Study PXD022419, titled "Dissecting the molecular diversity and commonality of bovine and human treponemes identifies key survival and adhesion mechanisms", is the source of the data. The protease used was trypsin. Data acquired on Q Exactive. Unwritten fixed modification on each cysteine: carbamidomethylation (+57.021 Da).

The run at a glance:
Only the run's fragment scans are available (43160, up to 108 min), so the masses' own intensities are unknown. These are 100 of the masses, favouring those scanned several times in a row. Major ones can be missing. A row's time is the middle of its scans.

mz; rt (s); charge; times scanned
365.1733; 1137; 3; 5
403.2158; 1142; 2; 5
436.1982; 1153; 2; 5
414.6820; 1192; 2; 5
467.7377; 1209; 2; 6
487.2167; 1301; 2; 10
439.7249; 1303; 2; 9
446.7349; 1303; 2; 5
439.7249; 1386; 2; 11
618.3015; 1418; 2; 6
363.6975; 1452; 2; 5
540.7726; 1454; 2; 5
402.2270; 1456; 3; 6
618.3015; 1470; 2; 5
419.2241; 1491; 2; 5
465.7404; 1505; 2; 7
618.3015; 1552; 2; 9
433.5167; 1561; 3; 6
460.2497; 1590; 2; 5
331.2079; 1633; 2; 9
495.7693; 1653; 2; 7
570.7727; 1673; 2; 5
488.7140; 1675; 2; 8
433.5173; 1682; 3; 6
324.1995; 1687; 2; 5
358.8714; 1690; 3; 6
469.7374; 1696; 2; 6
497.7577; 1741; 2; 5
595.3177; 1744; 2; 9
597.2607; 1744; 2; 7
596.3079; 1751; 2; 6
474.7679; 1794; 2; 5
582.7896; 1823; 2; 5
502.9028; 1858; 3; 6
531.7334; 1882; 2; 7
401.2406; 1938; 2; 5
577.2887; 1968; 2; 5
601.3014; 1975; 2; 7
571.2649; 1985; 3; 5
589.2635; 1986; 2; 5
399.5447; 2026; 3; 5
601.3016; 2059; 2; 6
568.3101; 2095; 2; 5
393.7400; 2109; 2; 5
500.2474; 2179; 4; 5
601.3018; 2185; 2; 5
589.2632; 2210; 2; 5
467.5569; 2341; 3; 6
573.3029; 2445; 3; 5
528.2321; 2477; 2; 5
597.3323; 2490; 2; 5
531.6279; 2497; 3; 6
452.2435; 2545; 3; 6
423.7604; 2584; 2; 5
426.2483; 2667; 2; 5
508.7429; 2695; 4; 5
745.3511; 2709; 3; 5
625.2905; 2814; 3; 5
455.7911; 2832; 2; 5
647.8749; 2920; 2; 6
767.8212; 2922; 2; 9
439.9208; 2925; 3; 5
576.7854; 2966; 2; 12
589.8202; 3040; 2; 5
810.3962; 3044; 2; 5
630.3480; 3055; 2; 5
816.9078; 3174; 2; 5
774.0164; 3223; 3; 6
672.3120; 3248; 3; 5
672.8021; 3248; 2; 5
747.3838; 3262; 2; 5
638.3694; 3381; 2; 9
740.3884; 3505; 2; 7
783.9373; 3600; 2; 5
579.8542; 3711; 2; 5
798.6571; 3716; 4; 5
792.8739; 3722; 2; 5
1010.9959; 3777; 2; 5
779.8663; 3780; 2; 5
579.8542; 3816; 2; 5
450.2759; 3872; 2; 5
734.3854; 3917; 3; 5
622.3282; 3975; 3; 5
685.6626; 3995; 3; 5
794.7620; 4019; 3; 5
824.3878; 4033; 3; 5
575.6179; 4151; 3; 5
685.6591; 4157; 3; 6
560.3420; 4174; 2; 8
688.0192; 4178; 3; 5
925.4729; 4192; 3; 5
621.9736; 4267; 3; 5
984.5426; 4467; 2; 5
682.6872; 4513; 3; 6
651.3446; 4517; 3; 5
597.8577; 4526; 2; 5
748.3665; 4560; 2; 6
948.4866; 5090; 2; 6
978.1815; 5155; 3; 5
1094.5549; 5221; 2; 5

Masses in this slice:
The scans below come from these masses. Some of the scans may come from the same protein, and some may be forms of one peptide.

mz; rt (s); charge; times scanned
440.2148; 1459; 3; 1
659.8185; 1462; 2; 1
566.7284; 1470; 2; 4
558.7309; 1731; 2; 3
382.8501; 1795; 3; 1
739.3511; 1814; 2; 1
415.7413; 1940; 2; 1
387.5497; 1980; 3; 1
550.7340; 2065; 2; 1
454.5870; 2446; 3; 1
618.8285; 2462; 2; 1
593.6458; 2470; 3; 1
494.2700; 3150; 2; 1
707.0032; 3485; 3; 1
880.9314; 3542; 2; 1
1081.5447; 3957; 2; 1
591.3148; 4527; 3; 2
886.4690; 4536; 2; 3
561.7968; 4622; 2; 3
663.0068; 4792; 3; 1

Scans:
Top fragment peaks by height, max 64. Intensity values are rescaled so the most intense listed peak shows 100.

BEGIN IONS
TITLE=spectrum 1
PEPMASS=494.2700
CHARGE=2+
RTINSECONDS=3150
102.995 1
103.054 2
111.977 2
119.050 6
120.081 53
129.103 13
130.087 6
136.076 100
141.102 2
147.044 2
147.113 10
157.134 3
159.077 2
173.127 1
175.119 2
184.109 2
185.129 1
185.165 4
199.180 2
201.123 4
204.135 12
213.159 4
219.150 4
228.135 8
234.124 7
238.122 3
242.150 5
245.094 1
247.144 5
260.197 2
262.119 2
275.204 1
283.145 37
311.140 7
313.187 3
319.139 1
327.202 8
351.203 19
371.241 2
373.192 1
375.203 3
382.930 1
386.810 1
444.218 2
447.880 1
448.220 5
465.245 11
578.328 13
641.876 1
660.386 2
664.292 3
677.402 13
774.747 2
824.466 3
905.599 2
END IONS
Best hit: YFVLNFGK
P(correct): 99%
Other possibilities: none found
Matched peaks:
120.081 immonium F
129.103 y(1)-H2O
130.087 y(1)-NH3
136.076 immonium Y
147.113 y(1)
185.165 VL-CO internal
204.135 y(2)
213.159 VL internal
219.150 FV-CO internal
228.135 LN internal
234.124 NF-CO internal
247.144 FV internal
262.119 NF internal
283.145 a(2)
311.140 b(2)
319.139 NFG internal
327.202 VLN internal
351.203 y(3)
375.203 LNF internal
448.220 y(4)-NH3
465.245 y(4)
578.328 y(5)
677.402 y(6)
824.466 y(7)

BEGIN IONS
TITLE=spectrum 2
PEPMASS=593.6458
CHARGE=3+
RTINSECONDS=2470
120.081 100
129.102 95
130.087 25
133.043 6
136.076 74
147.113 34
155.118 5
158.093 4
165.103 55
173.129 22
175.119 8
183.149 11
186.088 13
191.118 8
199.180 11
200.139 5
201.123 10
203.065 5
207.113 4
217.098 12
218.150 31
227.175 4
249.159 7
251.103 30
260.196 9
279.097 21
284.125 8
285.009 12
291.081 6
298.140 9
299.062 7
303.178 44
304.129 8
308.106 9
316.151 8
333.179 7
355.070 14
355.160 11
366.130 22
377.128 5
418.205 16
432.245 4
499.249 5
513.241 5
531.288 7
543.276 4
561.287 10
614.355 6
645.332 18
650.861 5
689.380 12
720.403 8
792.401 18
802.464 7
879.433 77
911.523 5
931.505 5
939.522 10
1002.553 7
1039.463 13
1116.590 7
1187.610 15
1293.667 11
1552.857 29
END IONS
Best hit: LSDYLANAEIKEVDAK
P(correct): 99%
Other possibilities: none found
Matched peaks:
129.102 y(1)-H2O
130.087 y(1)-NH3
136.076 immonium Y
147.113 y(1)
173.129 a(2)
200.139 y(2)-H2O
201.123 b(2)
218.150 y(2)
298.140 b(3)-H2O
316.151 b(3)
333.179 y(3)
366.130 SDY internal
432.245 y(4)
543.276 y(5)-H2O
561.287 y(5)
645.332 b(6)-H2O
650.861 y(12)++
689.380 y(6)
802.464 y(7)
931.505 y(8)
1002.553 y(9)
1116.590 y(10)
1187.610 y(11)
Probably mixed in: FCSFNIDGAR, charge 2, m/z 593.77; its peaks: y(1) 175.119, y(3) 303.178, b(2) 308.106, y(4) 418.205, y(5) 531.288, y(7) 792.401, y(8) 879.433, y(9) 1039.463

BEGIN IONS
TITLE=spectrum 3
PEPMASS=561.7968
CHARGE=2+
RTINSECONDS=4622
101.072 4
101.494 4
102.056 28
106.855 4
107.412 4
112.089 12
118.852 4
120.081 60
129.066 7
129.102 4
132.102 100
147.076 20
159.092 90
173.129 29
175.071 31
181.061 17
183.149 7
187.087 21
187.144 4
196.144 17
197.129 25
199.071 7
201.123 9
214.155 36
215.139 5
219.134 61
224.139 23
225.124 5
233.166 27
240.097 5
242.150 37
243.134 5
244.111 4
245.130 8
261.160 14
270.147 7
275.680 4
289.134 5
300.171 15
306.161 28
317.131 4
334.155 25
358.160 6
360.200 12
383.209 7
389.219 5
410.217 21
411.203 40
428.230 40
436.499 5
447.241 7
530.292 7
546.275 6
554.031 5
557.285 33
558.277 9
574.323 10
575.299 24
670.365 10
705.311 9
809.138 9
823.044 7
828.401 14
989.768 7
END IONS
Best hit: QLWFIESSL
P(correct): 99%
Other possibilities: none found
Matched peaks:
101.072 a(1)
102.056 immonium E
120.081 immonium F
132.102 y(1)
147.076 SS-CO internal
159.092 immonium W
175.071 SS internal
201.123 y(2)-H2O
214.155 a(2)
215.139 IE-CO internal
219.134 y(2)
224.139 b(2)-H2O
225.124 b(2)-NH3
233.166 FI-CO internal
242.150 b(2)
243.134 IE internal
261.160 FI internal
300.171 LW internal
306.161 WF-CO internal
334.155 WF internal
410.217 b(3)-H2O
411.203 b(3)-NH3
428.230 b(3)
447.241 LWF internal
557.285 b(4)-H2O
558.277 b(4)-NH3
575.299 b(4)
670.365 b(5)-H2O

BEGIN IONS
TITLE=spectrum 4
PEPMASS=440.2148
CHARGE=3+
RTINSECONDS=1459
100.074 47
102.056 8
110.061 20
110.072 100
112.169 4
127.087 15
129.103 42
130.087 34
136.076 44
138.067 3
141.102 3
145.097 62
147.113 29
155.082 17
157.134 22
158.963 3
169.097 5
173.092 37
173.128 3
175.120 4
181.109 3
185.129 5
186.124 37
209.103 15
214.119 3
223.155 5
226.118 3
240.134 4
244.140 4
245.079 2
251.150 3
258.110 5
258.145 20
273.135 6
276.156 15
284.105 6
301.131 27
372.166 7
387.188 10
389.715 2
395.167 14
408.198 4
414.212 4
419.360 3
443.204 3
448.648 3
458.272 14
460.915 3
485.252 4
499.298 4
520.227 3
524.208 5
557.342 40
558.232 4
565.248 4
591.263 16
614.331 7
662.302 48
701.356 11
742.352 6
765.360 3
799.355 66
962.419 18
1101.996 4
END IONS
Best hit: ATALYHAADEEK
P(correct): 99%
Other possibilities: none found
Matched peaks:
102.056 immonium E
110.072 immonium H
129.103 y(1)-H2O
130.087 y(1)-NH3
136.076 immonium Y
145.097 a(2)
147.113 y(1)
155.082 b(2)-H2O
157.134 AL-CO internal
173.092 b(2)
181.109 HA-CO internal
185.129 AL internal
209.103 HA internal
226.118 b(3)-H2O
245.079 DE internal
258.110 AAD internal
258.145 y(2)-H2O
273.135 YH-CO internal
276.156 y(2)
301.131 YH internal
372.166 YHA internal
387.188 y(3)-H2O
395.167 HAAD internal
414.212 LYH internal
443.204 YHAA internal
485.252 ALYH internal
520.227 y(4)
591.263 y(5)
662.302 y(6)
799.355 y(7)
962.419 y(8)

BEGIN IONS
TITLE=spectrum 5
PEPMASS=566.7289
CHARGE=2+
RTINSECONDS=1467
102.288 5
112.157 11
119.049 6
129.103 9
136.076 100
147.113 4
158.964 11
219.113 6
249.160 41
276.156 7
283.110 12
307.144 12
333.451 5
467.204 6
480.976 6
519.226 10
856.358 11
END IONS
Best hit: M[Oxidation]YGVM[Oxidation]PDCK
P(correct): 99%
Other possibilities: none found
Matched peaks:
129.103 y(1)-H2O
136.076 immonium Y
147.113 y(1)
283.110 a(2)
307.144 y(2)
467.204 b(4)
519.226 y(4)

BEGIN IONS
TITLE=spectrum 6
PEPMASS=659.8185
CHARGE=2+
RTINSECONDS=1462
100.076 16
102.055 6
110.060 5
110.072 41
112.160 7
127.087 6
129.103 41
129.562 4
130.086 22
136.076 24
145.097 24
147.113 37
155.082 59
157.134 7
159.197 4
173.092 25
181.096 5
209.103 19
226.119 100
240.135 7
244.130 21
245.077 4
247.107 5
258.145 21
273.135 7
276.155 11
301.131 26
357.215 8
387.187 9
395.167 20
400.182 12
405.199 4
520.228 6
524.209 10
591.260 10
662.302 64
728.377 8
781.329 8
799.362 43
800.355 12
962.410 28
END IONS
The same neutral mass as scan 4, in a different charge state and at about the same time. Recurring here: scan 4's b(2), y(1), y(2), y(4), y(5), y(6), y(7) and y(8).
Best hit: ATALYHAADEEK
P(correct): 99%
Other possibilities: none found
Matched peaks:
102.055 immonium E
110.072 immonium H
129.103 y(1)-H2O
130.086 y(1)-NH3
136.076 immonium Y
145.097 a(2)
147.113 y(1)
155.082 b(2)-H2O
173.092 b(2)
209.103 HA internal
226.119 b(3)-H2O
244.130 b(3)
245.077 DE internal
258.145 y(2)-H2O
273.135 YH-CO internal
276.155 y(2)
301.131 YH internal
357.215 b(4)
387.187 y(3)-H2O
395.167 HAAD internal
400.182 y(7)++
405.199 y(3)
520.228 y(4)
591.260 y(5)
662.302 y(6)
728.377 b(7)
799.362 y(7)
962.410 y(8)

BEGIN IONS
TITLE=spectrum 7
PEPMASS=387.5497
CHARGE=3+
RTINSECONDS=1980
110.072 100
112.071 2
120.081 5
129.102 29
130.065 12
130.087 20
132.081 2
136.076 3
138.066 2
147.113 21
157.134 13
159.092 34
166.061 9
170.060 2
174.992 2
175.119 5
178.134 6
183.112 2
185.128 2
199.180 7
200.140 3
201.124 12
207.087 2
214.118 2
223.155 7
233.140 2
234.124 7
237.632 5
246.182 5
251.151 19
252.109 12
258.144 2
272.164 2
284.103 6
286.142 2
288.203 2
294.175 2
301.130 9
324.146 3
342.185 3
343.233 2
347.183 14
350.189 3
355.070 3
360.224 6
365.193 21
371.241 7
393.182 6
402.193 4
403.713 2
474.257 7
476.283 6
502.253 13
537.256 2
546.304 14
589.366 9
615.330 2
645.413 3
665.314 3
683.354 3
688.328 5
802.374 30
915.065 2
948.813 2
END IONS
Best hit: LHNLHWNVK
P(correct): 99%
Other possibilities: none found
Matched peaks:
110.072 immonium H
129.102 y(1)-H2O
130.087 y(1)-NH3
147.113 y(1)
159.092 immonium W
214.118 NV internal
223.155 a(2)
233.140 b(2)-H2O
246.182 y(2)
251.151 b(2)
252.109 HN internal
301.130 WN internal
324.146 HW internal
342.185 y(5)++
347.183 b(3)-H2O
360.224 y(3)
365.193 b(3)
502.253 HNLH internal
537.256 HWNV internal
546.304 y(4)

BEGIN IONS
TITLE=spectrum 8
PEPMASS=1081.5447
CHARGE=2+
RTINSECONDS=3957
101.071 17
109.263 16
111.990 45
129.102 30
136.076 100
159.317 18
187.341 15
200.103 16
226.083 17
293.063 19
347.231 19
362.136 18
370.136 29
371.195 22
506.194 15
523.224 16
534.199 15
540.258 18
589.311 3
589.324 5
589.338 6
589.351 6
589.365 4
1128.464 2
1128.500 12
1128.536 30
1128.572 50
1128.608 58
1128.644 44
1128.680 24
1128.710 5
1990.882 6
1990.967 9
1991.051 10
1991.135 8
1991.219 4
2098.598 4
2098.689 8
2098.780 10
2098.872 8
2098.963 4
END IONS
Best hit: ENSGYIQELPGWAQELSIK
P(correct): 60%
Other possibilities: none found
Matched peaks:
101.071 immonium Q
129.102 y(1)-H2O
136.076 immonium Y
226.083 b(2)-H2O
347.231 y(3)
370.136 b(4)-H2O
371.195 IQE internal
540.258 PGWAQ internal
589.351 y(5)
1128.608 y(10)

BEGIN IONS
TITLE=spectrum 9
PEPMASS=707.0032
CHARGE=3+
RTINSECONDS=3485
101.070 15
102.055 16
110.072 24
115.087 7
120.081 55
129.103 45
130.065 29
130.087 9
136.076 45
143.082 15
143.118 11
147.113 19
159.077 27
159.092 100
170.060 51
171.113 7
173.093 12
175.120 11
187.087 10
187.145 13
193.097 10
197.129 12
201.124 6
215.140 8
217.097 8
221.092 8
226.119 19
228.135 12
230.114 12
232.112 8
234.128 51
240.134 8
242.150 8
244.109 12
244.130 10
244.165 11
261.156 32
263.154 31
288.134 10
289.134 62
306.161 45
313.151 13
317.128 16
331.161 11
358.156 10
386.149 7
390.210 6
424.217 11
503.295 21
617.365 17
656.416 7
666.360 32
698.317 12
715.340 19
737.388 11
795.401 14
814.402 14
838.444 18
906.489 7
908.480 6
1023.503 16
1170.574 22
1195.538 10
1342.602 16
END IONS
Best hit: WFSAATLFDEHVQYYNK
P(correct): 90%
Other possibilities: none found
Matched peaks:
101.070 immonium Q
102.055 immonium E
110.072 immonium H
120.081 immonium F
129.103 y(1)-H2O
130.087 y(1)-NH3
136.076 immonium Y
147.113 y(1)
159.092 immonium W
230.114 SAA internal
244.130 y(2)-NH3
261.156 y(2)
306.161 a(2)
331.161 SAAT internal
424.217 y(3)
698.317 y(5)-NH3
715.340 y(5)
814.402 y(6)
1195.538 y(9)
1342.602 y(10)

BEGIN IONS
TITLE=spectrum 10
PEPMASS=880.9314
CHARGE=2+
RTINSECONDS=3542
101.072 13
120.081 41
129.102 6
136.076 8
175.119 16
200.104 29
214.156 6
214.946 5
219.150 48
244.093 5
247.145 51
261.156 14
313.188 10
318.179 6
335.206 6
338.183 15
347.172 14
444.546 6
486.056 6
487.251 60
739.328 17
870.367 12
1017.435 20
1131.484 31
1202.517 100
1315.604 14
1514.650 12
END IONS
Best hit: VFAQIANFMGNTEYR
P(correct): 99%
Other possibilities: none found
Matched peaks:
101.072 immonium Q
120.081 immonium F
136.076 immonium Y
175.119 y(1)
200.104 AQ internal
219.150 a(2)
247.145 b(2)
313.188 AQI internal
318.179 b(3)
338.183 y(2)
347.172 FAQ internal
739.328 y(6)
870.367 y(7)
1017.435 y(8)
1131.484 y(9)
1202.517 y(10)
1315.604 y(11)

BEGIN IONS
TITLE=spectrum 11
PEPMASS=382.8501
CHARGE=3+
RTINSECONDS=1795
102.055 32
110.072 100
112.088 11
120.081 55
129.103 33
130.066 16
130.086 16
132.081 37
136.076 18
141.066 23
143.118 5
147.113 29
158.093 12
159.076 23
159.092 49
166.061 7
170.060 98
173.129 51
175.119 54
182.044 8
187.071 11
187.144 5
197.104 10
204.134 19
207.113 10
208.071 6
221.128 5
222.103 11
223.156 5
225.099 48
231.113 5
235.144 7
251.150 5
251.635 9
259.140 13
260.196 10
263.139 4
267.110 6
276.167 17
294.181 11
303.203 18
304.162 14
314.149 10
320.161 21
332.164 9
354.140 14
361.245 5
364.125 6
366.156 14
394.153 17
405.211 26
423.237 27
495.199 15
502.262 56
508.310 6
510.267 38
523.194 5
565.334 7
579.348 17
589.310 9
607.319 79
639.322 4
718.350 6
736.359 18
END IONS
Best hit: WSHEPSFTR
P(correct): 99%
Other possibilities: none found
Matched peaks:
102.055 immonium E
110.072 immonium H
112.088 immonium R-NH3
120.081 immonium F
158.093 y(1)-NH3
159.092 immonium W
175.119 y(1)
259.140 y(2)-NH3
276.167 y(2)
304.162 y(5)++
354.140 SHE internal
423.237 y(3)
510.267 y(4)
589.310 y(5)-H2O
607.319 y(5)
718.350 y(6)-H2O
736.359 y(6)

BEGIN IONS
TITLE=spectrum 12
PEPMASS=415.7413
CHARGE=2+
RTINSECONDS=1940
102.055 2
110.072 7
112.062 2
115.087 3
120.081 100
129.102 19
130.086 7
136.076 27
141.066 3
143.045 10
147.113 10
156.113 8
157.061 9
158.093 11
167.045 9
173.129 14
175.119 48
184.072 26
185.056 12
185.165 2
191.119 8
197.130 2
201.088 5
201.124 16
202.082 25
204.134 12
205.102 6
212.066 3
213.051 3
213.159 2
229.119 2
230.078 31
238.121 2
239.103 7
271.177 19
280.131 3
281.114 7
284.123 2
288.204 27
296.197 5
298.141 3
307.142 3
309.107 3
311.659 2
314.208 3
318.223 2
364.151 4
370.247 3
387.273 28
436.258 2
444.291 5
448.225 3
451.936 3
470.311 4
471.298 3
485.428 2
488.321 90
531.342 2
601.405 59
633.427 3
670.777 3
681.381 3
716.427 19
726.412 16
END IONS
Best hit: NDLTVLR
P(correct): 99%
Other possibilities: none found
Matched peaks:
158.093 y(1)-NH3
173.129 TV-CO internal
175.119 y(1)
185.165 VL-CO internal
201.124 TV internal
202.082 a(2)
212.066 b(2)-H2O
213.051 b(2)-NH3
213.159 VL internal
229.119 DL internal
230.078 b(2)
271.177 y(2)-NH3
288.204 y(2)
296.197 LTV-H2O internal
314.208 LTV internal
370.247 y(3)-NH3
387.273 y(3)
470.311 y(4)-H2O
471.298 y(4)-NH3
488.321 y(4)
601.405 y(5)
716.427 y(6)

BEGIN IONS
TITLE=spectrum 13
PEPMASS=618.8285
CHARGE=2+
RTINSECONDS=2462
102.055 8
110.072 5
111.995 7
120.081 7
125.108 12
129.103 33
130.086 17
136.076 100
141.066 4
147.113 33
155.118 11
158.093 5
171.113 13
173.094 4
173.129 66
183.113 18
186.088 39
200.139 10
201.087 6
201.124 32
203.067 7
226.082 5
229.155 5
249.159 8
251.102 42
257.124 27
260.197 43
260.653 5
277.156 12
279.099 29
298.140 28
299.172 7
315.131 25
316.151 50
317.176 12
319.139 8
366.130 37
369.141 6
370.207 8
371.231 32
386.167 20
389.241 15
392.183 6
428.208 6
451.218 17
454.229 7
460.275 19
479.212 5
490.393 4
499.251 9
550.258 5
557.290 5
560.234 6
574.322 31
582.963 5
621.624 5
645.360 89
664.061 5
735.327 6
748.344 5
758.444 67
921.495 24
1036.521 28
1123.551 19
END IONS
Relative to scan 2, this peptide measures about 542.27 Da lighter. Shared peaks include scan 2's b(2), b(3) and y(1). Shifted by that mass: that scan's y(7) to 260.197 (y(2) here), y(8) to 389.241 (y(3) here), y(9) to 460.275 (y(4) here), y(10) to 574.322 (y(5) here).
Best hit: LSDYLANAEIK
P(correct): 99%
Other possibilities: none found
Matched peaks:
102.055 immonium E
129.103 y(1)-H2O
130.086 y(1)-NH3
136.076 immonium Y
147.113 y(1)
158.093 AN-CO internal
173.094 AE-CO internal
173.129 a(2)
183.113 b(2)-H2O
186.088 AN internal
201.087 AE internal
201.124 b(2)
203.067 SD internal
249.159 YL-CO internal
251.102 DY-CO internal
257.124 ANA internal
260.197 y(2)
277.156 YL internal
279.099 DY internal
298.140 b(3)-H2O
299.172 LAN internal
315.131 NAE internal
316.151 b(3)
366.130 SDY internal
370.207 LANA internal
371.231 y(3)-H2O
386.167 ANAE internal
389.241 y(3)
392.183 DYL internal
451.218 a(4)
460.275 y(4)
479.212 b(4)
557.290 y(5)-NH3
574.322 y(5)
645.360 y(6)
758.444 y(7)
921.495 y(8)
1036.521 y(9)
1123.551 y(10)

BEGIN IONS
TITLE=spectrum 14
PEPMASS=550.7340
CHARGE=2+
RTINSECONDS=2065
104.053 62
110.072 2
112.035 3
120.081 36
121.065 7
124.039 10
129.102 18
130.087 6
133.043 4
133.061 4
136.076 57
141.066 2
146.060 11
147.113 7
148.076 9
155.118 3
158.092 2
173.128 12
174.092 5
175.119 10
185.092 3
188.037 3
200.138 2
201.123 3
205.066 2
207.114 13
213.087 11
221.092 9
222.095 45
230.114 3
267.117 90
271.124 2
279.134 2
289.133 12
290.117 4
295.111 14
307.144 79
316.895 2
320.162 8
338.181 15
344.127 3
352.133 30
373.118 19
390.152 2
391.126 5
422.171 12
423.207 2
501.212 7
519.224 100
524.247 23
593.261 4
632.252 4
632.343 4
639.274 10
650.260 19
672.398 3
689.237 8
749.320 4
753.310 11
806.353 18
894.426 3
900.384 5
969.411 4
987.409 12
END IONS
Against scan 5, the neutral mass is about 31.99 Da lighter. The peaks in common include scan 5's y(1), y(2) and y(4).
Best hit: MYGVMPDCK
P(correct): 99%
Other possibilities: none found
Matched peaks:
104.053 immonium M
129.102 y(1)-H2O
130.087 y(1)-NH3
133.043 immonium C(cam)
136.076 immonium Y
147.113 y(1)
185.092 PD-CO internal
213.087 PD internal
221.092 YG internal
267.117 a(2)
289.133 y(2)-H2O
290.117 y(2)-NH3
295.111 b(2)
307.144 y(2)
320.162 YGV internal
344.127 MPD internal
352.133 b(3)
373.118 PDC internal
422.171 y(3)
501.212 y(4)-H2O
519.224 y(4)
632.252 y(5)-H2O
650.260 y(5)
806.353 y(7)
969.411 y(8)

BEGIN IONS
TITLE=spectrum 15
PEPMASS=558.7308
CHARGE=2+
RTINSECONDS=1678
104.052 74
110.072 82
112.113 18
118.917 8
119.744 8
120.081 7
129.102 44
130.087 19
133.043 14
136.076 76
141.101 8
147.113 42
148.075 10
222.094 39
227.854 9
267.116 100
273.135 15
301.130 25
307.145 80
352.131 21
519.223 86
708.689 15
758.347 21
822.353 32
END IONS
Compared with scan 5, this peptide measures about 16.00 Da lighter. Shared peaks include that scan's y(1), y(2) and y(4).
Best hit: MYGVM[Oxidation]PDCK
P(correct): 99%
Other possibilities: none found
Matched peaks:
104.052 immonium M
129.102 y(1)-H2O
130.087 y(1)-NH3
133.043 immonium C(cam)
136.076 immonium Y
147.113 y(1)
267.116 a(2)
307.145 y(2)
352.131 b(3)
519.223 y(4)
758.347 y(7)-CH4SO
822.353 y(7)

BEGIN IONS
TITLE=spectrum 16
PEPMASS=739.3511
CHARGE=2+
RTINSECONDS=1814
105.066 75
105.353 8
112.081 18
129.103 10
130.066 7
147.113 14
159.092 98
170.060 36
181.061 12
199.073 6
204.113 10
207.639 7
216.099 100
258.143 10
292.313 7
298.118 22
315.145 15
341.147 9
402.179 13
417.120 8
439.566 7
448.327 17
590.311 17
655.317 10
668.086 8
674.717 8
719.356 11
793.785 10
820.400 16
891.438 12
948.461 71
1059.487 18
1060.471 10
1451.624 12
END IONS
Best hit: SQWQGATESNLEK
P(correct): 99%
Other possibilities: none found
Matched peaks:
129.103 y(1)-H2O
147.113 y(1)
159.092 immonium W
199.073 b(2)-NH3
216.099 b(2)
258.143 y(2)-H2O
315.145 QW internal
402.179 b(3)
590.311 y(5)
719.356 y(6)
820.400 y(7)
891.438 y(8)
948.461 y(9)
1059.487 y(10)-NH3

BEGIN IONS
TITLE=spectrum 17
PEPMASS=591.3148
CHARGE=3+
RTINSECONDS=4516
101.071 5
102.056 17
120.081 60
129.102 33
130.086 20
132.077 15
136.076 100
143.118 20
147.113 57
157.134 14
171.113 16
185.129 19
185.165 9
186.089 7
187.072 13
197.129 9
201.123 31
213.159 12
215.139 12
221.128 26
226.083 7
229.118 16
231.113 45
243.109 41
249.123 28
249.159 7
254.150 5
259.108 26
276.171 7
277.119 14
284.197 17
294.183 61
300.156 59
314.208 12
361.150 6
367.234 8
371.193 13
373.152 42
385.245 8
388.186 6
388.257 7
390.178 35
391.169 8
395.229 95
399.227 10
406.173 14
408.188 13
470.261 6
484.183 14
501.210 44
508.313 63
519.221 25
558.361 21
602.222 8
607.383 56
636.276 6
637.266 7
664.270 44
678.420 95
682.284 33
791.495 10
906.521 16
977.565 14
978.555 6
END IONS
Best hit: EFNQYLADLAVITFK
P(correct): 99%
Other possibilities: none found
Matched peaks:
101.071 immonium Q
102.056 a(1)
120.081 immonium F
129.102 y(1)-H2O
130.086 y(1)-NH3
136.076 immonium Y
143.118 AV-CO internal
147.113 y(1)
157.134 LA-CO internal
171.113 AV internal
185.129 LA internal
185.165 VI-CO internal
187.072 AD internal
197.129 IT-H2O internal
201.123 DL-CO internal
213.159 VI internal
215.139 IT internal
229.118 DL internal
243.109 NQ internal
249.123 a(2)
259.108 b(2)-H2O
276.171 y(2)-H2O
277.119 b(2)
284.197 LAV internal
294.183 y(2)
300.156 LAD internal
314.208 VIT internal
371.193 ADLA internal
373.152 b(3)-H2O
385.245 AVIT internal
390.178 FNQ internal
395.229 y(3)
399.227 DLAV internal
406.173 NQY internal
501.210 b(4)-H2O
508.313 y(4)
519.221 b(4)
607.383 y(5)
664.270 b(5)-H2O
678.420 y(6)
682.284 b(5)
791.495 y(7)
906.521 y(8)
977.565 y(9)

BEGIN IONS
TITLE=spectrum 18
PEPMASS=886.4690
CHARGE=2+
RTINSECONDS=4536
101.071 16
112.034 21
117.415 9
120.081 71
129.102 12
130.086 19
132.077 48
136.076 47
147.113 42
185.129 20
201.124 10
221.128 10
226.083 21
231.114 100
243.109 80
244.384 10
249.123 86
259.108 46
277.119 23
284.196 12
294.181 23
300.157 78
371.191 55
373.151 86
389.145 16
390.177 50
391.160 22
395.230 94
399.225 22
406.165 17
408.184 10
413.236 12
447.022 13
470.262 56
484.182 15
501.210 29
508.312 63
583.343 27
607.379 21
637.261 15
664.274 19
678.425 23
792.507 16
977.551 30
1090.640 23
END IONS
The same neutral mass as scan 17, at another charge and at about the same time. Recurring here: that scan's b(2), y(1), y(2), y(3), y(4), y(5), y(6) and y(9).
Best hit: EFNQYLADLAVITFK
P(correct): 99%
Other possibilities: none found
Matched peaks:
101.071 immonium Q
120.081 immonium F
129.102 y(1)-H2O
130.086 y(1)-NH3
136.076 immonium Y
147.113 y(1)
185.129 LA internal
243.109 NQ internal
249.123 a(2)
259.108 b(2)-H2O
277.119 b(2)
284.196 LAV internal
294.181 y(2)
300.157 LAD internal
371.191 ADLA internal
373.151 b(3)-H2O
390.177 FNQ internal
391.160 b(3)
395.230 y(3)
399.225 DLAV internal
413.236 LADL internal
501.210 b(4)-H2O
508.312 y(4)
607.379 y(5)
664.274 b(5)-H2O
678.425 y(6)
977.551 y(9)
1090.640 y(10)

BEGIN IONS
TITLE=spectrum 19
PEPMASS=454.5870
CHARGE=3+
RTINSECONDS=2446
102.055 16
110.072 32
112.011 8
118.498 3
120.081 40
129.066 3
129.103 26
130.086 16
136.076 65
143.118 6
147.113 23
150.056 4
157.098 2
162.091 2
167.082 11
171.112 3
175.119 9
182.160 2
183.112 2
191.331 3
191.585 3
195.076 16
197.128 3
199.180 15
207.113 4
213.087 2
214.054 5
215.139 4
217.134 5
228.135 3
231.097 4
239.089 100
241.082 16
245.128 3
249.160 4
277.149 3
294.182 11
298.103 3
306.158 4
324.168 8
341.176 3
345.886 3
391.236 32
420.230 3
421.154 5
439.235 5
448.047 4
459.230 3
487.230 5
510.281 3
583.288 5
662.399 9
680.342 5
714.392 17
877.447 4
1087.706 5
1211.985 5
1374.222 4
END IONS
Best hit: unidentified

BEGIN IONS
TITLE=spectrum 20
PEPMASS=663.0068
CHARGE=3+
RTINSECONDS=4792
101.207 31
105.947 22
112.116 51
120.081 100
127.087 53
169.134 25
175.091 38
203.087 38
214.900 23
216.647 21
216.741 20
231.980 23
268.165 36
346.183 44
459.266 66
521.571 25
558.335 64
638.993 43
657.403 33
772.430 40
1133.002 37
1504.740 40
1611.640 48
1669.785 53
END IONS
Best hit: AMSPVAVMIDEADVVLGNR
P(correct): 90%
Other possibilities: none found
Matched peaks:
175.091 a(2)
203.087 b(2)
268.165 PVA internal
346.183 y(3)
459.266 y(4)
558.335 y(5)
657.403 y(6)
772.430 y(7)

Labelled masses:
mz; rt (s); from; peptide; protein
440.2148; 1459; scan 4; ATALYHAADEEK; Neutrophil-activating protein A (S5ZTE7)
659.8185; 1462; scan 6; ATALYHAADEEK; Neutrophil-activating protein A (S5ZTE7)
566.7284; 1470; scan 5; M[Oxidation]YGVM[Oxidation]PDCK; Neutrophil-activating protein A (S5ZTE7)
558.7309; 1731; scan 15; MYGVM[Oxidation]PDCK; Neutrophil-activating protein A (S5ZTE7)
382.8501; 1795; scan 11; WSHEPSFTR; Uncharacterized AAA domain-containing protein ycf46 (S6A8X8)
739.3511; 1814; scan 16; SQWQGATESNLEK; Uncharacterized AAA domain-containing protein ycf46 (S6A8X8)
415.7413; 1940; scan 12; NDLTVLR; Neutrophil-activating protein A (S5ZTE7)
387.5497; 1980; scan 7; LHNLHWNVK; Neutrophil-activating protein A (S5ZTE7)
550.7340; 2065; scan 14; MYGVMPDCK; Neutrophil-activating protein A (S5ZTE7)
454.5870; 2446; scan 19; unassigned; -
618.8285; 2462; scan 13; LSDYLANAEIK; Neutrophil-activating protein A (S5ZTE7)
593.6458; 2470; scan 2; LSDYLANAEIKEVDAK; Neutrophil-activating protein A (S5ZTE7)
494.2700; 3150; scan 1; YFVLNFGK; Uncharacterized AAA domain-containing protein ycf46 (S6A8X8)
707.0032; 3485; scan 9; WFSAATLFDEHVQYYNK; Neutrophil-activating protein A (S5ZTE7)
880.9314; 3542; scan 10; VFAQIANFMGNTEYR; Uncharacterized AAA domain-containing protein ycf46 (S6A8X8)
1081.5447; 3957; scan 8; ENSGYIQELPGWAQELSIK (uncertain); Uncharacterized AAA domain-containing protein ycf46 (S6A8X8), if the peptide is right
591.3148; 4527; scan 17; EFNQYLADLAVITFK; Neutrophil-activating protein A (S5ZTE7)
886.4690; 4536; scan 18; EFNQYLADLAVITFK; Neutrophil-activating protein A (S5ZTE7)
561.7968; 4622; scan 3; QLWFIESSL; Neutrophil-activating protein A (S5ZTE7)
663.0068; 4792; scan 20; AMSPVAVMIDEADVVLGNR; Uncharacterized AAA domain-containing protein ycf46 (S6A8X8)

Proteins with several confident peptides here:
- Scans 1, 10, 11, 16 and 20: 5 peptides of Uncharacterized AAA domain-containing protein ycf46 (TPE_2130, S6A8X8, Treponema pedis). These scans cover residues 128-135, 172-180, 364-376, 383-401 and 413-427 of its 587 residues. Scan 8 may belong here too.
- Scans 2, 3, 4, 5, 6, 7, 9, 12, 13, 14, 15, 17 and 18: 9 peptides of Neutrophil-activating protein A (TPE_0924, S5ZTE7, Treponema pedis). These scans cover residues 6-29, 60-84, 97-103 and 106-143 of its 143 residues.